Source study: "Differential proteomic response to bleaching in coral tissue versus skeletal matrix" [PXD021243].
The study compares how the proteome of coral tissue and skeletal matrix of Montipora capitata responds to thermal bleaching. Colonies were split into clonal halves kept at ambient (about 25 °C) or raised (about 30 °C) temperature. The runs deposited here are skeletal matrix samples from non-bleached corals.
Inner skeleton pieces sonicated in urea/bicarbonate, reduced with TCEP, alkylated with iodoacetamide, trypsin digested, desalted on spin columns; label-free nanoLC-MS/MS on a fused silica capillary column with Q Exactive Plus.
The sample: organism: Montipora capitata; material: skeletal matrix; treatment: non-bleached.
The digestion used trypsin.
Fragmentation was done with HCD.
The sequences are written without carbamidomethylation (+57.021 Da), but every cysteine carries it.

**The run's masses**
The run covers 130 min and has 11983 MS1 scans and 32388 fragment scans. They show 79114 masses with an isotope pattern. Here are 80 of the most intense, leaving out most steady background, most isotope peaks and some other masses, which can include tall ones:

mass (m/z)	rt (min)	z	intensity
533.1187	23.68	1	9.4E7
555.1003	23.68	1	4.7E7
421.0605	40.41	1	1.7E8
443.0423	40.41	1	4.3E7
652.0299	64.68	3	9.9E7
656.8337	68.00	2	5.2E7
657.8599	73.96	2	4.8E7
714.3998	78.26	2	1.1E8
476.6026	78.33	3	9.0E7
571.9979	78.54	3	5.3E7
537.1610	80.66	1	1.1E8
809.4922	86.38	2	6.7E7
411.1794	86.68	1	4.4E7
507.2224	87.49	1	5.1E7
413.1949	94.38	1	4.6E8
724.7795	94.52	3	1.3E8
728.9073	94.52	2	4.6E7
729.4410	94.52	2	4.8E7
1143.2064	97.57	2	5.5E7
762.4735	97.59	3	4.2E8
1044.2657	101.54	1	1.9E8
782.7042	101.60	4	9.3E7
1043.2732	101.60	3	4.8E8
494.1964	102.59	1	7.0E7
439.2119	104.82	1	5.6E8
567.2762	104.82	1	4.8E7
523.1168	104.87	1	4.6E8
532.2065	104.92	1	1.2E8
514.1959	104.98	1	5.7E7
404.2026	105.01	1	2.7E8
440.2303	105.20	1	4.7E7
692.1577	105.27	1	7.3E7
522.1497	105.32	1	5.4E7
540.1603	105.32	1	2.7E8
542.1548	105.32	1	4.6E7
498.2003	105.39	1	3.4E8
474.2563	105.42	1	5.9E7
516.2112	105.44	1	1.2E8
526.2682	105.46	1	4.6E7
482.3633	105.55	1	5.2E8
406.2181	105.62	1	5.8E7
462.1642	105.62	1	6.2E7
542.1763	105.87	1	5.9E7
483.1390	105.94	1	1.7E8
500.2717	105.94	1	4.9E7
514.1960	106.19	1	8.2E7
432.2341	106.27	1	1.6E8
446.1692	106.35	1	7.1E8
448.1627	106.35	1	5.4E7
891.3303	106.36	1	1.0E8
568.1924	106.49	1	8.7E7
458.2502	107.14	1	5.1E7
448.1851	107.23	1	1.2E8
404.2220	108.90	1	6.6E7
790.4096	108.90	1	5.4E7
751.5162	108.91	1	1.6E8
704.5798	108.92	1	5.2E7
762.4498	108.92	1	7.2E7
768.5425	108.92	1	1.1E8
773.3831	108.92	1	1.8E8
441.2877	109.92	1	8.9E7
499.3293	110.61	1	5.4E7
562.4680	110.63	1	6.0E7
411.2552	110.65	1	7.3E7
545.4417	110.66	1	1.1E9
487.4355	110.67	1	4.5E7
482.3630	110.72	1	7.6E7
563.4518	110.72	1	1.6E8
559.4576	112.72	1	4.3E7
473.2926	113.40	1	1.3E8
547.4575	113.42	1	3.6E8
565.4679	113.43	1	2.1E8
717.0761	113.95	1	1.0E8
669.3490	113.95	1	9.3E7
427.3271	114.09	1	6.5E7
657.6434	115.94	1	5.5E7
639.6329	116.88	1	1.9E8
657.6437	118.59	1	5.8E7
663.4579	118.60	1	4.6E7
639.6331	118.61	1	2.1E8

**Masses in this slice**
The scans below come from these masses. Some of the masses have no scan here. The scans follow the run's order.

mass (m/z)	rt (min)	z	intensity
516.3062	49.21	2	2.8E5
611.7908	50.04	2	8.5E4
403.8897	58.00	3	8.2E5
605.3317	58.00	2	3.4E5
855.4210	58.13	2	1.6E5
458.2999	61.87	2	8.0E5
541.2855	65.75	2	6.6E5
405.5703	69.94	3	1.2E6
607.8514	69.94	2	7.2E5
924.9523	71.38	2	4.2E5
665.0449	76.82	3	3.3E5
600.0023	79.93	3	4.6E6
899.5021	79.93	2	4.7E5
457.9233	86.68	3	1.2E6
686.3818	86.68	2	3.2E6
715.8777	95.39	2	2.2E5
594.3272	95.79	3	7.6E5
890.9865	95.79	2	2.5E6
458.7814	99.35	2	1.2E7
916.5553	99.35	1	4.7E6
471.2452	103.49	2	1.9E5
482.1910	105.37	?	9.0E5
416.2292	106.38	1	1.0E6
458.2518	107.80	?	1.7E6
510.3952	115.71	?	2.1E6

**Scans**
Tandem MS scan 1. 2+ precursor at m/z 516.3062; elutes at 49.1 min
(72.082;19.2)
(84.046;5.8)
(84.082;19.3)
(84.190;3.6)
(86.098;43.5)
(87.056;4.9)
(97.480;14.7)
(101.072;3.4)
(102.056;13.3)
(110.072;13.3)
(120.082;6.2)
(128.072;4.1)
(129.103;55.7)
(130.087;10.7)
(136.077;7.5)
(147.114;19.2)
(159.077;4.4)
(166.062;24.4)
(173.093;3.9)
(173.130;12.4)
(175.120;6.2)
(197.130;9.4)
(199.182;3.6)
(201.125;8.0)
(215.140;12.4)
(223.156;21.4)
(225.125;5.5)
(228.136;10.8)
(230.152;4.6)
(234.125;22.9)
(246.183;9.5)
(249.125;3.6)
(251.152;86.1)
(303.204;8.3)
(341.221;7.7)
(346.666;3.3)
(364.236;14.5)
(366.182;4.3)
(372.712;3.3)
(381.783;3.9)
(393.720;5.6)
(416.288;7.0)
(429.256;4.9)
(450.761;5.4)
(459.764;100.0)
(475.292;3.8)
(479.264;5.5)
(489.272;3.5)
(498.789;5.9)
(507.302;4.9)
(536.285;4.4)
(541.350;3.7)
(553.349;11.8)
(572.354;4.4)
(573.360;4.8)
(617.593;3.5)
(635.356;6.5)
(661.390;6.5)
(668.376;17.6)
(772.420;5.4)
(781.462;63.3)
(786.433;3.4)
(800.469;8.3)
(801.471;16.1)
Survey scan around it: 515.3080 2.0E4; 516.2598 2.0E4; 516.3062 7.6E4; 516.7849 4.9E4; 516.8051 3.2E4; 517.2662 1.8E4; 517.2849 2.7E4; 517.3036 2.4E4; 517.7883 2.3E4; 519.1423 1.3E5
Sequence: LHLDHLGVK
Match probability: 0.99
Marked peaks:
mz,ion
147.114,y1
246.183,y2
303.204,y3
416.288,y4
553.349,y5
668.376,y6
781.462,y7
459.764,y8 2+
251.152,b2
364.236,b3
479.264,b4
786.433,b7
393.720,b7 2+
129.103,y1-H2O
130.087,y1-NH3
450.761,y8-H2O 2+
223.156,a2
507.302,precursor-H2O 2+
366.182,int(HLD)
72.082,imm. V
84.082,imm. K-NH3
86.098,imm. L/I
110.072,imm. H

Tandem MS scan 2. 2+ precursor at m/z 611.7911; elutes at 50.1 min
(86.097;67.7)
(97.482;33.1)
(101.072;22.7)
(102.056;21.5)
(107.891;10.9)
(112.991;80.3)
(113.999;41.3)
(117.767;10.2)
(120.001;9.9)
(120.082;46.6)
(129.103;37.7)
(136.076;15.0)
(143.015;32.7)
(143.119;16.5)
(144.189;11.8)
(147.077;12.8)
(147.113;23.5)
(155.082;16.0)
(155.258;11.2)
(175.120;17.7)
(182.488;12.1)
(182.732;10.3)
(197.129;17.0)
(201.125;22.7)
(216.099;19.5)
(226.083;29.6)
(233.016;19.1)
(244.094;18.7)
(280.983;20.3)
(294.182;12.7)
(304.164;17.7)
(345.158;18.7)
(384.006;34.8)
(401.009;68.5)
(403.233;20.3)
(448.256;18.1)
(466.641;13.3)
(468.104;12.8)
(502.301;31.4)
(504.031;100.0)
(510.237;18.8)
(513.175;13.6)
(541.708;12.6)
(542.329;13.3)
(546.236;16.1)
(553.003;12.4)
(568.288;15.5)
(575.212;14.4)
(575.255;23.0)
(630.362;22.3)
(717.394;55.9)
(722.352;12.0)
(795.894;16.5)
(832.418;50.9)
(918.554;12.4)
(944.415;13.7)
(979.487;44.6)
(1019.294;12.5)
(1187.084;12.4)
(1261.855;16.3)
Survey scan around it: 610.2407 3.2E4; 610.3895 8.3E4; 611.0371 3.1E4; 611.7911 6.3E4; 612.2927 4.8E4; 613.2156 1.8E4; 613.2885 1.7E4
Sequence: ENFDSQVVER
Match probability: 0.99
Marked peaks:
mz,ion
175.120,y1
304.164,y2
403.233,y3
502.301,y4
630.362,y5
717.394,y6
832.418,y7
979.487,y8
244.094,b2
226.083,b2-H2O
575.212,b5-H2O
102.056,a1
216.099,a2
101.072,imm. Q
120.082,imm. F

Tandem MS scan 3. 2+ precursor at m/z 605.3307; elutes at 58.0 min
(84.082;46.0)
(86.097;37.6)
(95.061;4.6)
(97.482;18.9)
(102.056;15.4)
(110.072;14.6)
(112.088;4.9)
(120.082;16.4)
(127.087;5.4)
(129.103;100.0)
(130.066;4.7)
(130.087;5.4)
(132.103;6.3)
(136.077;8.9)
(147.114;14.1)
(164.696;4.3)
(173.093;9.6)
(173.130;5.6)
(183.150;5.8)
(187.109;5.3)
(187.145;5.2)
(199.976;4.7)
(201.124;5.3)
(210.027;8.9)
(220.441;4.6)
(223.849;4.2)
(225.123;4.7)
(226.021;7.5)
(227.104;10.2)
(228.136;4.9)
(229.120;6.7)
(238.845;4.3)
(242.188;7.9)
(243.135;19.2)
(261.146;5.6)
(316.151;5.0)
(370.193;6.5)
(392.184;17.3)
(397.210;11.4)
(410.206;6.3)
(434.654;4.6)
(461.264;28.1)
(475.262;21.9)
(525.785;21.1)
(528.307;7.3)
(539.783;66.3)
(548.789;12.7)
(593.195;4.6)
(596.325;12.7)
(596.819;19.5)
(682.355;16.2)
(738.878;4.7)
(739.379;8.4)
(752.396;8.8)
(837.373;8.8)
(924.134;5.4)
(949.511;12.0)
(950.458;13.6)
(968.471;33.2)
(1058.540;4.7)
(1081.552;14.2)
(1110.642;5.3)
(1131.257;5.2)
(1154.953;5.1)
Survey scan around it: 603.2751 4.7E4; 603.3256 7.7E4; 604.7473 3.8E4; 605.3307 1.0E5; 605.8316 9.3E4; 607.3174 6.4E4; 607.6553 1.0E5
Sequence: KLSESHGPLEL
Match probability: 0.99
Marked peaks:
mz,ion
132.103,y1
261.146,y2
528.307,y5
752.396,y7
968.471,y9
1081.552,y10
242.188,b2
682.355,b6
739.379,b7
370.193,b7 2+
949.511,b9
475.262,b9 2+
539.783,b10 2+
243.135,y2-H2O
950.458,y9-H2O
410.206,b8-NH3 2+
596.325,precursor-H2O 2+
596.819,precursor-NH3 2+
173.130,int(LS-CO)
201.124,int(LS)
397.210,int(GPLE)
84.082,imm. K-NH3
86.097,imm. L/I
102.056,imm. E
110.072,imm. H

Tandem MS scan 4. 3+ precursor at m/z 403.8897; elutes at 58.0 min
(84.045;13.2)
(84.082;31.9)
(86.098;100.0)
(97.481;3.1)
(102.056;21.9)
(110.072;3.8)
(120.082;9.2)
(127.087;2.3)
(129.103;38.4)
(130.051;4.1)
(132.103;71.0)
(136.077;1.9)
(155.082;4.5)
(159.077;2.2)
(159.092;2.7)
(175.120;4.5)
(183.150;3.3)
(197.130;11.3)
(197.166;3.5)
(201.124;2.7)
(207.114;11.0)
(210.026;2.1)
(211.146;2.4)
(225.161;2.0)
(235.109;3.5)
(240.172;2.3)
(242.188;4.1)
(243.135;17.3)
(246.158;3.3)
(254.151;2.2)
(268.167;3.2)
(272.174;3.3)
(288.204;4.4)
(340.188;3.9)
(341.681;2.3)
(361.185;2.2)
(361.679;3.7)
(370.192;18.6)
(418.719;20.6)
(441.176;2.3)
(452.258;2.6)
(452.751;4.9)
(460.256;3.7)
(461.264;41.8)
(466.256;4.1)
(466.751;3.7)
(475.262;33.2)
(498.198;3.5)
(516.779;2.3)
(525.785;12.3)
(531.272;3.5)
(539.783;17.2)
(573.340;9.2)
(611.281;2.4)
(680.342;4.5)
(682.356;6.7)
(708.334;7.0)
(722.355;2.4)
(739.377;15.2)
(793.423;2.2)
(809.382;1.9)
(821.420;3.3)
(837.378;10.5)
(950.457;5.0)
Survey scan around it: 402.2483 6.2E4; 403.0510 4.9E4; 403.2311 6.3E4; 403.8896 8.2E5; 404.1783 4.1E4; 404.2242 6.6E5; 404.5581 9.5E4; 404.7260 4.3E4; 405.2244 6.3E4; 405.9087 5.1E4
Same neutral mass as scan 3, at another charge and at about the same time. The peaks in common include that scan's b2, b6, b7, b7 2+, b9 2+, b10 2+ and y1.
Sequence: KLSESHGPLEL
Match probability: 0.99
Marked peaks:
mz,ion
132.103,y1
242.188,b2
682.356,b6
341.681,b6 2+
739.377,b7
370.192,b7 2+
418.719,b8 2+
475.262,b9 2+
539.783,b10 2+
243.135,y2-H2O
950.457,y9-H2O
225.161,b2-NH3
722.355,b7-NH3
361.185,b7-H2O 2+
361.679,b7-NH3 2+
466.256,b9-H2O 2+
466.751,b9-NH3 2+
531.272,b10-NH3 2+
127.087,int(GP-CO)
155.082,int(GP)
183.150,int(PL-CO)
201.124,int(LS)
211.146,int(PL)
268.167,int(GPL)
340.188,int(PLE)
441.176,int(SESH)
84.045,imm. E-H2O
84.082,imm. K-NH3
86.098,imm. L/I
102.056,imm. E
110.072,imm. H

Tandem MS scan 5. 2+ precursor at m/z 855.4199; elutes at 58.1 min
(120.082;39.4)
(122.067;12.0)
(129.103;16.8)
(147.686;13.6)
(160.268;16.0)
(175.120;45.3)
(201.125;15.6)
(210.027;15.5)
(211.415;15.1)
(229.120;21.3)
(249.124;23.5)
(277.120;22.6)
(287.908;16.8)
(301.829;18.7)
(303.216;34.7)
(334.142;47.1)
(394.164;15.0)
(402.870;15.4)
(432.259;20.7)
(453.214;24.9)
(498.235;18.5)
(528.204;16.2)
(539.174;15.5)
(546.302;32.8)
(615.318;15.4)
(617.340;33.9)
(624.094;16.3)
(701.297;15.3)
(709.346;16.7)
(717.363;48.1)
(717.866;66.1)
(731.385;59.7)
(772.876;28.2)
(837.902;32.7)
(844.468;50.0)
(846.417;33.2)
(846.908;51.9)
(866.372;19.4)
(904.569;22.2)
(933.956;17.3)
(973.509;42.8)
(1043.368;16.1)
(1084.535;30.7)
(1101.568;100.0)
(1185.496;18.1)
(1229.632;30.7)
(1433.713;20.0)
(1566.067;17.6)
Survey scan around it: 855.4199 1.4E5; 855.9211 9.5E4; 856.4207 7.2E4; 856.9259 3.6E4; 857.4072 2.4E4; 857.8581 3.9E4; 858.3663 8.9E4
Sequence: FEGFQQELNANEKR
Match probability: 0.99
Marked peaks:
mz,ion
175.120,y1
303.216,y2
432.259,y3
546.302,y4
617.340,y5
731.385,y6
844.468,y7
973.509,y8
1101.568,y9
1229.632,y10
615.318,y10 2+
1433.713,y12
717.363,y12 2+
277.120,b2
334.142,b3
866.372,b7
1084.535,y9-NH3
772.876,y13-H2O 2+
249.124,a2
846.417,precursor-H2O 2+
846.908,precursor-NH3 2+
120.082,imm. F
717.866,y12 2+ isotope

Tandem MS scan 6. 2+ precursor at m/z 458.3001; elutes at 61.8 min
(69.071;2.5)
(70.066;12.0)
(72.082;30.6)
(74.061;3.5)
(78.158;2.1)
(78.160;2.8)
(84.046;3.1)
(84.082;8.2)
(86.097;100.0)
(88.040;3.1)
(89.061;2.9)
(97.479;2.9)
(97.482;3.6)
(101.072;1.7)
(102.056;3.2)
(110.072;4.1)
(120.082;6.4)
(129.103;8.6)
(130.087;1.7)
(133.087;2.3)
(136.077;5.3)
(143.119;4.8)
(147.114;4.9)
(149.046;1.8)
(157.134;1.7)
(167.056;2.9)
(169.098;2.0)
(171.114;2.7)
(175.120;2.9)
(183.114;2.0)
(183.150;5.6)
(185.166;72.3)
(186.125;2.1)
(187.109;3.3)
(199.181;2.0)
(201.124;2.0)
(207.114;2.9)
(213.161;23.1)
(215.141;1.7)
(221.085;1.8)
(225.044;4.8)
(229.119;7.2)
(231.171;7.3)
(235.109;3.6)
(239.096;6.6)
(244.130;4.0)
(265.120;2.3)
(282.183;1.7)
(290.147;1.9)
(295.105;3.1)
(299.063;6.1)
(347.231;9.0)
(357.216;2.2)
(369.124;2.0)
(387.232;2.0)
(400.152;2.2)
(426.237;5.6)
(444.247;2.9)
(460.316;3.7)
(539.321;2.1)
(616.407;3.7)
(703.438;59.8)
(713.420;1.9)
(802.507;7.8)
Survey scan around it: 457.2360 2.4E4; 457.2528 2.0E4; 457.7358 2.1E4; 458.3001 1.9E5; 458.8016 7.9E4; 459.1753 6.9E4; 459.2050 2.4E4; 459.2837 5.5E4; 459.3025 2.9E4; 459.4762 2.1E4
Sequence: IVSGVISLK
Match probability: 0.99
Marked peaks:
mz,ion
147.114,y1
347.231,y3
460.316,y4
616.407,y6
703.438,y7
802.507,y8
213.161,b2
357.216,b4
129.103,y1-H2O
130.087,y1-NH3
282.183,b3-H2O
185.166,a2
169.098,int(VS-H2O)
183.114,int(IS-H2O)
187.109,int(VS)
201.124,int(IS)
244.130,int(VSG)
72.082,imm. V
84.082,imm. K-NH3
86.097,imm. L/I

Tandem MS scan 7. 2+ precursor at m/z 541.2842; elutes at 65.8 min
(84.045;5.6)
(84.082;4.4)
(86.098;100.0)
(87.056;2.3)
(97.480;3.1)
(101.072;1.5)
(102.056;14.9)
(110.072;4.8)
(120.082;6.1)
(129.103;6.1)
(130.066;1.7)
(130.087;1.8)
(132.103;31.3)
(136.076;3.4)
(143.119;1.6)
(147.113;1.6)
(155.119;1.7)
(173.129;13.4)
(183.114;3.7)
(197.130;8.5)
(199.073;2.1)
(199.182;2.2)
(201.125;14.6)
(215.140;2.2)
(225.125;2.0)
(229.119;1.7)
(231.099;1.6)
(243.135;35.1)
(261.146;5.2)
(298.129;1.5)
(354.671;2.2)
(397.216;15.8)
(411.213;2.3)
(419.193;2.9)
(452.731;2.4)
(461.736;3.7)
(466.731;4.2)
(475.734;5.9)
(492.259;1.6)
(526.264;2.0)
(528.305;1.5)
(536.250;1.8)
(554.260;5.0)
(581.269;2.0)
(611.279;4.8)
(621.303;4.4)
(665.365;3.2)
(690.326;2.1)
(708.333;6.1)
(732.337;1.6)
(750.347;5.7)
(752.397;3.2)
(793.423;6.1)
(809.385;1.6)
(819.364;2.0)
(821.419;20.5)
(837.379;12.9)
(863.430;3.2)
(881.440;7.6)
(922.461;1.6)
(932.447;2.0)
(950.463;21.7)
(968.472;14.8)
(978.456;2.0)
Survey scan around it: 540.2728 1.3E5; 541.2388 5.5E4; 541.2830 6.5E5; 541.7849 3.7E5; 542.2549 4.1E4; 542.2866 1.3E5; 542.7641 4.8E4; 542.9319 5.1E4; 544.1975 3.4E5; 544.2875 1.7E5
Against scan 3, this peptide measures about 128.09 Da lighter. Shared peaks include that scan's y1, y2, y5, y7 and y9. Moved by the same mass, divided by the ion's charge: scan 3's b6 to 554.260 (b5 here), b7 to 611.279 (b6 here), b9 to 821.419 (b8 here), b9 2+ to 411.213 (b8 2+ here), b10 2+ to 475.734 (b9 2+ here).
Sequence: LSESHGPLEL
Match probability: 0.99
Marked peaks:
mz,ion
132.103,y1
261.146,y2
528.305,y5
665.365,y6
752.397,y7
881.440,y8
968.472,y9
201.125,b2
554.260,b5
611.279,b6
708.333,b7
354.671,b7 2+
821.419,b8
411.213,b8 2+
950.463,b9
475.734,b9 2+
243.135,y2-H2O
863.430,y8-H2O
183.114,b2-H2O
536.250,b5-H2O
690.326,b7-H2O
932.447,b9-H2O
466.731,b9-H2O 2+
173.129,a2
526.264,a5
793.423,a8
922.461,a9
84.045,imm. E-H2O
86.098,imm. L/I
102.056,imm. E
110.072,imm. H

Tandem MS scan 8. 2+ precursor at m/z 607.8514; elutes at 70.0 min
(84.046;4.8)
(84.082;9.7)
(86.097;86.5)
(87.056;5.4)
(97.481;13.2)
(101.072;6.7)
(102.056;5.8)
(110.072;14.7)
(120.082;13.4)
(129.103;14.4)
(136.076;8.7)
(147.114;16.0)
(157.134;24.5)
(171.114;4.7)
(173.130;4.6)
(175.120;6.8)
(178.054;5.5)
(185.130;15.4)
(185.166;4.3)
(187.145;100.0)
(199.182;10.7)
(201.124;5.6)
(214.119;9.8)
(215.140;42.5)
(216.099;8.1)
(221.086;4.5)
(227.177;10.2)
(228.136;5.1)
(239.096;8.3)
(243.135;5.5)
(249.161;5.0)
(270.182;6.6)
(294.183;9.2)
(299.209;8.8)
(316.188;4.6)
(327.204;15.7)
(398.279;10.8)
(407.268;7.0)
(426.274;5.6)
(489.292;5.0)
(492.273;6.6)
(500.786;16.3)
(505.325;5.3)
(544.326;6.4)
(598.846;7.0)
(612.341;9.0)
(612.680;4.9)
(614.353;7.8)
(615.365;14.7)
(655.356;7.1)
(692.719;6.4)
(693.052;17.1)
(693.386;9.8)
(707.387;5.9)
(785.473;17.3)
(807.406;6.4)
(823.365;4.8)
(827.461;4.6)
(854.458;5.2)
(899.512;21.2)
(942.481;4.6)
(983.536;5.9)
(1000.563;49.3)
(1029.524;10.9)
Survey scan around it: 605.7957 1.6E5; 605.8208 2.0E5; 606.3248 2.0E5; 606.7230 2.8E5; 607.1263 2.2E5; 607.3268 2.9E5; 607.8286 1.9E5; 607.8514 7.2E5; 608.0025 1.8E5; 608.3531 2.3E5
Sequence: TLTNGIAHLFK
Match probability: 0.99
Marked peaks:
mz,ion
147.114,y1
294.183,y2
407.268,y3
544.326,y4
615.365,y5
785.473,y7
899.512,y8
1000.563,y9
500.786,y9 2+
215.140,b2
316.188,b3
129.103,y1-H2O
983.536,y9-NH3
492.273,y9-NH3 2+
187.145,a2
598.846,precursor-H2O 2+
157.134,int(IA-CO)
171.114,int(GI)
185.130,int(IA)
216.099,int(TN)
84.082,imm. K-NH3
86.097,imm. L/I
87.056,imm. N
110.072,imm. H
120.082,imm. F

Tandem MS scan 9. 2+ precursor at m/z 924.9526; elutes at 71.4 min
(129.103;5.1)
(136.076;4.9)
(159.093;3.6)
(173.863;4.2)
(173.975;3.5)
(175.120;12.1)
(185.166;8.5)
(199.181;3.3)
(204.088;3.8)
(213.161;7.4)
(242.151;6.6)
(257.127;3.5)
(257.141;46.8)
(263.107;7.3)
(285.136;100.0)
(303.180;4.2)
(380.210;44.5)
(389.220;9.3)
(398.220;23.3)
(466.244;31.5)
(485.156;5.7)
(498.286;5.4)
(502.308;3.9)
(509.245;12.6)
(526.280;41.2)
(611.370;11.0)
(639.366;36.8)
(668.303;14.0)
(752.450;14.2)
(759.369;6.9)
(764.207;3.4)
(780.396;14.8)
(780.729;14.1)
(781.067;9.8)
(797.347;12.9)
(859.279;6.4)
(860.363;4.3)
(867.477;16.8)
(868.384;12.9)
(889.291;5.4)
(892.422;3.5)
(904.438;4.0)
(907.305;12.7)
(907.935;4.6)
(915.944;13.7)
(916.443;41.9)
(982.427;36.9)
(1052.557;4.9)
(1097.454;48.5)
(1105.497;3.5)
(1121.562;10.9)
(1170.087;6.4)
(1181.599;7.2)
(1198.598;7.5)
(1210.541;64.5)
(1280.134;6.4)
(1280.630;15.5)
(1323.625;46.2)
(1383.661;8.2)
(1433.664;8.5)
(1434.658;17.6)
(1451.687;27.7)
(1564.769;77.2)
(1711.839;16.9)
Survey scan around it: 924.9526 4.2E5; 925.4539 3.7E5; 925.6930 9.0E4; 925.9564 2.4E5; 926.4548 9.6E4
Sequence: HFLQIVDNAETDYQR
Match probability: 0.99
Marked peaks:
mz,ion
175.120,y1
303.180,y2
466.244,y3
1210.541,y10
1323.625,y11
1451.687,y12
1564.769,y13
1711.839,y14
285.136,b2
398.220,b3
526.280,b4
639.366,b5
1383.661,b12
1433.664,y12-H2O
1434.658,y12-NH3
380.210,b3-H2O
257.141,a2
498.286,a4
611.370,a5
915.944,precursor-H2O 2+
916.443,precursor-NH3 2+
185.166,int(IV-CO)
213.161,int(IV)
242.151,int(LQ)
389.220,int(FLQ)
502.308,int(FLQI)
136.076,imm. Y

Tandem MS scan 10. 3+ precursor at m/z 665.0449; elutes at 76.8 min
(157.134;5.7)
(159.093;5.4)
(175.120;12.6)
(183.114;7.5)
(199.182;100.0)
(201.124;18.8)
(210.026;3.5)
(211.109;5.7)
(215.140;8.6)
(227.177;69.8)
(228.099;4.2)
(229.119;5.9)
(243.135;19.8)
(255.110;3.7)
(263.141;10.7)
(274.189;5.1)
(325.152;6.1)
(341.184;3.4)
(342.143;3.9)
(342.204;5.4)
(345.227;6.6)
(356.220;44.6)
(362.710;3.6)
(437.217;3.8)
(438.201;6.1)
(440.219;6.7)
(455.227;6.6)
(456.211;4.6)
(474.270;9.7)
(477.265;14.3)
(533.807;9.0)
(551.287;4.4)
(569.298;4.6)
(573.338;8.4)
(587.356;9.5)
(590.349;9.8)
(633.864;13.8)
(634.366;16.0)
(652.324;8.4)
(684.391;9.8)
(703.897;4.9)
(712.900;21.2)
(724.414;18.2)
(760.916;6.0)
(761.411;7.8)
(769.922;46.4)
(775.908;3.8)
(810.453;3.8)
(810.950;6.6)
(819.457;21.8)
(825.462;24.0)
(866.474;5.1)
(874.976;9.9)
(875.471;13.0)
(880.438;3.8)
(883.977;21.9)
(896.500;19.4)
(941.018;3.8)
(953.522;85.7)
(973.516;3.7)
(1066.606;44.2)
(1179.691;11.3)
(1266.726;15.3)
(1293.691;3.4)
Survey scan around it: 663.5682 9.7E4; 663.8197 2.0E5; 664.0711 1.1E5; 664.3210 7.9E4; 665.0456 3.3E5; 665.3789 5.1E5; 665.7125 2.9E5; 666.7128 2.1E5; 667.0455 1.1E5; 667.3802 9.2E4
Sequence: ILEVNGTSLLGATHLEAVR
Match probability: 0.99
Marked peaks:
mz,ion
175.120,y1
274.189,y2
345.227,y3
474.270,y4
587.356,y5
724.414,y6
362.710,y6 2+
825.462,y7
896.500,y8
953.522,y9
477.265,y9 2+
1066.606,y10
533.807,y10 2+
1179.691,y11
590.349,y11 2+
1266.726,y12
633.864,y12 2+
684.391,y13 2+
712.900,y14 2+
769.922,y15 2+
819.457,y16 2+
883.977,y17 2+
227.177,b2
356.220,b3
760.916,y15-H2O 2+
761.411,y15-NH3 2+
810.453,y16-H2O 2+
810.950,y16-NH3 2+
874.976,y17-H2O 2+
875.471,y17-NH3 2+
199.182,a2
183.114,int(SL-H2O)
201.124,int(SL)
211.109,int(EV-H2O)
215.140,int(LE-CO)
229.119,int(EV)
243.135,int(LE)
342.204,int(LEV)
634.366,y12 2+ isotope

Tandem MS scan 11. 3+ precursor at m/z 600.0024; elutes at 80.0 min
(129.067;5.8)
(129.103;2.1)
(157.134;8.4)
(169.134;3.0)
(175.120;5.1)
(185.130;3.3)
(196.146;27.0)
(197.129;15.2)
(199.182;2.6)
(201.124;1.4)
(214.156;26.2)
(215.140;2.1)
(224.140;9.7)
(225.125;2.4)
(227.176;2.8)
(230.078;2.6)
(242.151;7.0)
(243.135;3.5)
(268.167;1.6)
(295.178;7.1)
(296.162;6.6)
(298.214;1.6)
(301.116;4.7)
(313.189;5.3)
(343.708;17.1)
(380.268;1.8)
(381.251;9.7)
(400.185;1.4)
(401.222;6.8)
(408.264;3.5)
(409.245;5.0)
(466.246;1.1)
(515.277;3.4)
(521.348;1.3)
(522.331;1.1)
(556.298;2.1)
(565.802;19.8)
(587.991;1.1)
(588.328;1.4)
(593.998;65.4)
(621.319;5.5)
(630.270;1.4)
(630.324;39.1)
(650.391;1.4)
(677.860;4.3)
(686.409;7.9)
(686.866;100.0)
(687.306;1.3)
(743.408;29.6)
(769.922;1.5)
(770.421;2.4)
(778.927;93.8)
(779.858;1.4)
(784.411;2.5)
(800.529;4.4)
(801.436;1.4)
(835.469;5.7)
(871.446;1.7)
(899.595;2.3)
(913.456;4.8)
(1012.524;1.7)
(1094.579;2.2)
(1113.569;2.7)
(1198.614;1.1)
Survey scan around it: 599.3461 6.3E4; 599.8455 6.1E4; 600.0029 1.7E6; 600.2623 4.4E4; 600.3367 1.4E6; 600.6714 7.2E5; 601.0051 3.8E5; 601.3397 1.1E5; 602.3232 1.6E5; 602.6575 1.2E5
Sequence: QIAILETVEDIQNRR
Match probability: 0.99
Marked peaks:
mz,ion
175.120,y1
686.409,y5
343.708,y5 2+
801.436,y6
401.222,y6 2+
515.277,y8 2+
565.802,y9 2+
630.324,y10 2+
686.866,y11 2+
743.408,y12 2+
778.927,y13 2+
835.469,y14 2+
242.151,b2
313.189,b3
556.298,y4-NH3
784.411,y6-NH3
913.456,y7-NH3
1012.524,y8-NH3
1113.569,y9-NH3
621.319,y10-H2O 2+
677.860,y11-H2O 2+
769.922,y13-H2O 2+
770.421,y13-NH3 2+
224.140,b2-H2O
225.125,b2-NH3
295.178,b3-H2O
296.162,b3-NH3
408.264,b4-H2O
409.245,b4-NH3
521.348,b5-H2O
522.331,b5-NH3
650.391,b6-H2O
1094.579,b10-H2O
214.156,a2
593.998,precursor-H2O 3+
157.134,int(IA-CO)
185.130,int(IA)
199.182,int(IL-CO)
201.124,int(TV)
215.140,int(LE-CO)
227.176,int(IL)
243.135,int(LE)
298.214,int(IAI)

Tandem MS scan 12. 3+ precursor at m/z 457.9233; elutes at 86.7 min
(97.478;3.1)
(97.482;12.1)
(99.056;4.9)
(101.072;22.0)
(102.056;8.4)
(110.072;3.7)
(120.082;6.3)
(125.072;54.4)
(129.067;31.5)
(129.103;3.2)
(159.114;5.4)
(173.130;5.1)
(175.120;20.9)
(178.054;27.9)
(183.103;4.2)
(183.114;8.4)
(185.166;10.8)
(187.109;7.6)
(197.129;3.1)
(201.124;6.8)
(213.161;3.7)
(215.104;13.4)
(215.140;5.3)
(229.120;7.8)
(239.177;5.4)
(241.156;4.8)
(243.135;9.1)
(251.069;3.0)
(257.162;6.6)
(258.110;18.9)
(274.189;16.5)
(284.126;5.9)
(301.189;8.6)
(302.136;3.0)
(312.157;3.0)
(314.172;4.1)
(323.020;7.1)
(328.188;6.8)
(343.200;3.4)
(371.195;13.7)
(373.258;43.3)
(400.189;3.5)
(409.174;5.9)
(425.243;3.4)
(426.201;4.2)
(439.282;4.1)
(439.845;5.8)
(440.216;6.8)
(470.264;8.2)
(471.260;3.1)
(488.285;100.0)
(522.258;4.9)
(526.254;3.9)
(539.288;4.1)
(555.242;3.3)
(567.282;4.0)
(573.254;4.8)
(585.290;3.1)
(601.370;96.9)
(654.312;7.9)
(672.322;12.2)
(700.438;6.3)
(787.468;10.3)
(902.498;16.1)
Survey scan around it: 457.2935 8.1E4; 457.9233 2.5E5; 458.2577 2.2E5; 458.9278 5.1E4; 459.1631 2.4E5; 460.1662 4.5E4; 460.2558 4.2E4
Sequence: GAELVDSVLDVVR
Match probability: 0.99
Marked peaks:
mz,ion
175.120,y1
274.189,y2
373.258,y3
488.285,y4
601.370,y5
301.189,y5 2+
700.438,y6
787.468,y7
902.498,y8
129.067,b2
258.110,b3
371.195,b4
470.264,b5
585.290,b6
672.322,b7
257.162,y2-NH3
471.260,y4-NH3
567.282,b6-H2O
654.312,b7-H2O
101.072,a2
343.200,a4
159.114,int(SV-CO)
185.166,int(LV-CO)
187.109,int(SV)
201.124,int(LD-CO)
213.161,int(LV)
215.104,int(VD)
215.140,int(EL-CO)
229.120,int(LD)
243.135,int(EL)
284.126,int(VDS-H2O)
302.136,int(VDS)
314.172,int(AEL)
328.188,int(LVD)
102.056,imm. E

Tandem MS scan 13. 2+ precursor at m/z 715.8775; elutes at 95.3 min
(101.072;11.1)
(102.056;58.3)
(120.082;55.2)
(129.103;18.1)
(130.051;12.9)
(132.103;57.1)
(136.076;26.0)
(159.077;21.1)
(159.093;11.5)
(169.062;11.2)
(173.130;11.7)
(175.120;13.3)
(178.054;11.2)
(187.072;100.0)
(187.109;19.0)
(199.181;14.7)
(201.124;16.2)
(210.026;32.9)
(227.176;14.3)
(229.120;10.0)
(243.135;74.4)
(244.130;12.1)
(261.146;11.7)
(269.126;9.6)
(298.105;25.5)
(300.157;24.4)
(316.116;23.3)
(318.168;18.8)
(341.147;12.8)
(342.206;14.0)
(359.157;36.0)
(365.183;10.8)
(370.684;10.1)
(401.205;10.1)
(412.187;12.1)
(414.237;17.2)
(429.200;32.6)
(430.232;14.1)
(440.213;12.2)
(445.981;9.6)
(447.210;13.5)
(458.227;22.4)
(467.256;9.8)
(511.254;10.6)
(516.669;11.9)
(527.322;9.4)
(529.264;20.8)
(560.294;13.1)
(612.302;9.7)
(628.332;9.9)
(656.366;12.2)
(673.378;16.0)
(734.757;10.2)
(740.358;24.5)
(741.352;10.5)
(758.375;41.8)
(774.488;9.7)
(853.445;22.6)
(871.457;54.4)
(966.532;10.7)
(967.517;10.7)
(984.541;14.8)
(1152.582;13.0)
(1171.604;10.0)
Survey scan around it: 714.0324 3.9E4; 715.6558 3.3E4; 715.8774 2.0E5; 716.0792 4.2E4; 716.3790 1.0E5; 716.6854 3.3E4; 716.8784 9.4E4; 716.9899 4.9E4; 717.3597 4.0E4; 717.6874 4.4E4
Sequence: SGVDVATQILEGEL
Match probability: 0.99
Marked peaks:
mz,ion
132.103,y1
261.146,y2
318.168,y3
447.210,y4
560.294,y5
673.378,y6
244.130,b3
359.157,b4
458.227,b5
529.264,b6
758.375,b8
871.457,b9
984.541,b10
243.135,y2-H2O
300.157,y3-H2O
429.200,y4-H2O
341.147,b4-H2O
440.213,b5-H2O
511.254,b6-H2O
612.302,b7-H2O
740.358,b8-H2O
741.352,b8-NH3
853.445,b9-H2O
966.532,b10-H2O
967.517,b10-NH3
430.232,a5
159.077,int(EG-CO)
169.062,int(EG-H2O)
187.072,int(EG)
199.181,int(IL-CO)
227.176,int(IL)
298.105,int(EGE-H2O)
316.116,int(EGE)
414.237,int(ATQI)
101.072,imm. Q
102.056,imm. E

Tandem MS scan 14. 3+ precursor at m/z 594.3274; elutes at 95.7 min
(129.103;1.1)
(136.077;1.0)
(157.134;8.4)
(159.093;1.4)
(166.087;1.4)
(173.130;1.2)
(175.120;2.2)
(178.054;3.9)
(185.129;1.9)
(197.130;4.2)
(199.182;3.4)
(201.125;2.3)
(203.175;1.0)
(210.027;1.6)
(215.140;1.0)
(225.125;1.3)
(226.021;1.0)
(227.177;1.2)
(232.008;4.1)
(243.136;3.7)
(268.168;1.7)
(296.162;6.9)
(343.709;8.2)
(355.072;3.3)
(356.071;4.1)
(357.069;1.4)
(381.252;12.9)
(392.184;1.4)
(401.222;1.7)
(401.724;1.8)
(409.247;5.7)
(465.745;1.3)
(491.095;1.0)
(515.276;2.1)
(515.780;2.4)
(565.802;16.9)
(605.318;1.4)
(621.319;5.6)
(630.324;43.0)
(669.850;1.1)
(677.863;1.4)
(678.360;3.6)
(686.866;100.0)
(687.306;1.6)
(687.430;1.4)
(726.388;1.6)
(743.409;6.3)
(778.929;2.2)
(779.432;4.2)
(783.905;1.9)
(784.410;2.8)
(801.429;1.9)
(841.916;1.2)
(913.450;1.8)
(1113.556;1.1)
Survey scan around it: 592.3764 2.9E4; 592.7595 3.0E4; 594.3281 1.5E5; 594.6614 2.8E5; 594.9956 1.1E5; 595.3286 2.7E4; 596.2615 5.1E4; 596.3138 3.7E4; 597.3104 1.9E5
Compared with scan 11, this peptide measures about 17.02 Da lighter. Recurring here: scan 11's y5 2+, y6 2+, y8 2+, y9 2+, y10 2+, y11 2+, y12 2+ and y13 2+. Moved by the same mass: scan 11's b2 to 225.125, b3 to 296.162.
Sequence: (pyro)-QIAILETVEDIQNRR
Match probability: 0.99
Marked peaks:
mz,ion
175.120,y1
343.709,y5 2+
401.222,y6 2+
465.745,y7 2+
515.276,y8 2+
565.802,y9 2+
630.324,y10 2+
686.866,y11 2+
743.409,y12 2+
778.929,y13 2+
225.125,b2
296.162,b3
409.247,b4
784.410,y6-NH3
913.450,y7-NH3
621.319,y10-H2O 2+
677.863,y11-H2O 2+
678.360,y11-NH3 2+
197.130,a2
268.168,a3
381.252,a4
157.134,int(IA-CO)
173.130,int(TV-CO)
185.129,int(IA)
199.182,int(IL-CO)
201.125,int(TV)
215.140,int(LE-CO)
227.177,int(IL)
243.136,int(LE)
515.780,y8 2+ isotope

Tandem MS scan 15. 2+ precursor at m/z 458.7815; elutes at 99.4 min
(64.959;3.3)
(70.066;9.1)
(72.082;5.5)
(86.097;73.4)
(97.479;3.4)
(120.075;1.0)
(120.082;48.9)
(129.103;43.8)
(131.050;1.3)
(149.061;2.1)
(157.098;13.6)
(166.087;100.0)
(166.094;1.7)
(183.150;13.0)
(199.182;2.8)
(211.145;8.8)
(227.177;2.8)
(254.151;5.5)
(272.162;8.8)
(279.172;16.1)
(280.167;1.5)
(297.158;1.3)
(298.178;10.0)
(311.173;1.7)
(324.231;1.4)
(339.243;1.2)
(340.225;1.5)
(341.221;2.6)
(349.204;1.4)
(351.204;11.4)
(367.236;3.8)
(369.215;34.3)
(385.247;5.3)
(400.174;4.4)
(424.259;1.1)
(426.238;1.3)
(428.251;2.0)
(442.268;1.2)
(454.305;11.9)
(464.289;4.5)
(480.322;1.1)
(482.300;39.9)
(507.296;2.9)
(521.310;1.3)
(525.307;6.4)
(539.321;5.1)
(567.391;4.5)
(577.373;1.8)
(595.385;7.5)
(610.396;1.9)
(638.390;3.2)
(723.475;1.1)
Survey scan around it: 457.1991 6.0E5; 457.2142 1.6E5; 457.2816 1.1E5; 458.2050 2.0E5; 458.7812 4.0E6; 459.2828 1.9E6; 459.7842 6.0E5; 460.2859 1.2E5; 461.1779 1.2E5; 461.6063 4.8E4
Sequence: GVPISAILF
Match probability: 0.99
Marked peaks:
mz,ion
166.087,y1
279.172,y2
157.098,b2
254.151,b3
367.236,b4
525.307,b6
638.390,b7
507.296,b6-H2O
129.103,a2
339.243,a4
610.396,a7
183.150,int(PI-CO)
199.182,int(IL-CO)
211.145,int(PI)
227.177,int(IL)
272.162,int(ISA)
280.167,int(PIS-H2O)
298.178,int(PIS)
369.215,int(PISA)
385.247,int(ISAI)
482.300,int(PISAI)
595.385,int(PISAIL)
70.066,imm. P
72.082,imm. V
86.097,imm. L/I
120.082,imm. F

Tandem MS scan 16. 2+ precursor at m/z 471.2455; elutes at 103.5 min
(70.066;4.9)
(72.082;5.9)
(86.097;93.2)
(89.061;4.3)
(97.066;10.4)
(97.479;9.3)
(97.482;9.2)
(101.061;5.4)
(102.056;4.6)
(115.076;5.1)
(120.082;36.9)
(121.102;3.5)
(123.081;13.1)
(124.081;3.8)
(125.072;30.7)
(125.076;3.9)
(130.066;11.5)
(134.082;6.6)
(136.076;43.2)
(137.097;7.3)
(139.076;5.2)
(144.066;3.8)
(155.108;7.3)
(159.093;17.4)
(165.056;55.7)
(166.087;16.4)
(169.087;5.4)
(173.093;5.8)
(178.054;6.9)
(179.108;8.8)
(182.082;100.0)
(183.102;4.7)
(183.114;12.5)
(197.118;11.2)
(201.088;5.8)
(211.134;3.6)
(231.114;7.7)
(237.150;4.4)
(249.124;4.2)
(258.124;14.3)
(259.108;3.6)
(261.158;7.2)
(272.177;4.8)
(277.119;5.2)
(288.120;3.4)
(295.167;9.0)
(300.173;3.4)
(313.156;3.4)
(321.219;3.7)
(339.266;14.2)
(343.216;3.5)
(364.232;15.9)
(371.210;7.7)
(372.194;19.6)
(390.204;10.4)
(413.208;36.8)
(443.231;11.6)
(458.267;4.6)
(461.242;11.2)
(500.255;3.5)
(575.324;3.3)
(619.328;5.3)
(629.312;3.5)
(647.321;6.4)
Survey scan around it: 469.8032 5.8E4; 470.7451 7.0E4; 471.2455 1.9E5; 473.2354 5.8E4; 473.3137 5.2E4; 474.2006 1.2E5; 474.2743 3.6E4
Sequence: EFLAWLY
Match probability: 0.95
Marked peaks:
mz,ion
182.082,y1
295.167,y2
277.119,b2
390.204,b3
461.242,b4
647.321,b5
259.108,b2-H2O
372.194,b3-H2O
443.231,b4-H2O
629.312,b5-H2O
102.056,a1
249.124,a2
619.328,a5
258.124,int(AW)
272.177,int(WL-CO)
300.173,int(WL)
371.210,int(LAW)
86.097,imm. L/I
120.082,imm. F
136.076,imm. Y
159.093,imm. W

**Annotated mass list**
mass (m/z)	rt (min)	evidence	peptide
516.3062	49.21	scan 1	LHLDHLGVK
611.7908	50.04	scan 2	ENFDSQVVER
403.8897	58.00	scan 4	KLSESHGPLEL
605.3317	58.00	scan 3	KLSESHGPLEL
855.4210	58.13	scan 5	FEGFQQELNANEKR
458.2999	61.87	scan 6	IVSGVISLK
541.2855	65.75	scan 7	LSESHGPLEL
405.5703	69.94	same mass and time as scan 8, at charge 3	TLTNGIAHLFK
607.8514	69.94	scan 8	TLTNGIAHLFK
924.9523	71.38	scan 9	HFLQIVDNAETDYQR
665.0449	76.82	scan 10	ILEVNGTSLLGATHLEAVR
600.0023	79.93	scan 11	QIAILETVEDIQNRR
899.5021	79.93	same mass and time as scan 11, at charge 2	QIAILETVEDIQNRR
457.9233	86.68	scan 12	GAELVDSVLDVVR
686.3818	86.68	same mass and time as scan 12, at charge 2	GAELVDSVLDVVR
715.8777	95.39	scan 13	SGVDVATQILEGEL
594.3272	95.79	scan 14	(pyro)-QIAILETVEDIQNRR
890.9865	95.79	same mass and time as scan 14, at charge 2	(pyro)-QIAILETVEDIQNRR
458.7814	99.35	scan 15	GVPISAILF
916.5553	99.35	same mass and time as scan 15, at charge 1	GVPISAILF
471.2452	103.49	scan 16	EFLAWLY
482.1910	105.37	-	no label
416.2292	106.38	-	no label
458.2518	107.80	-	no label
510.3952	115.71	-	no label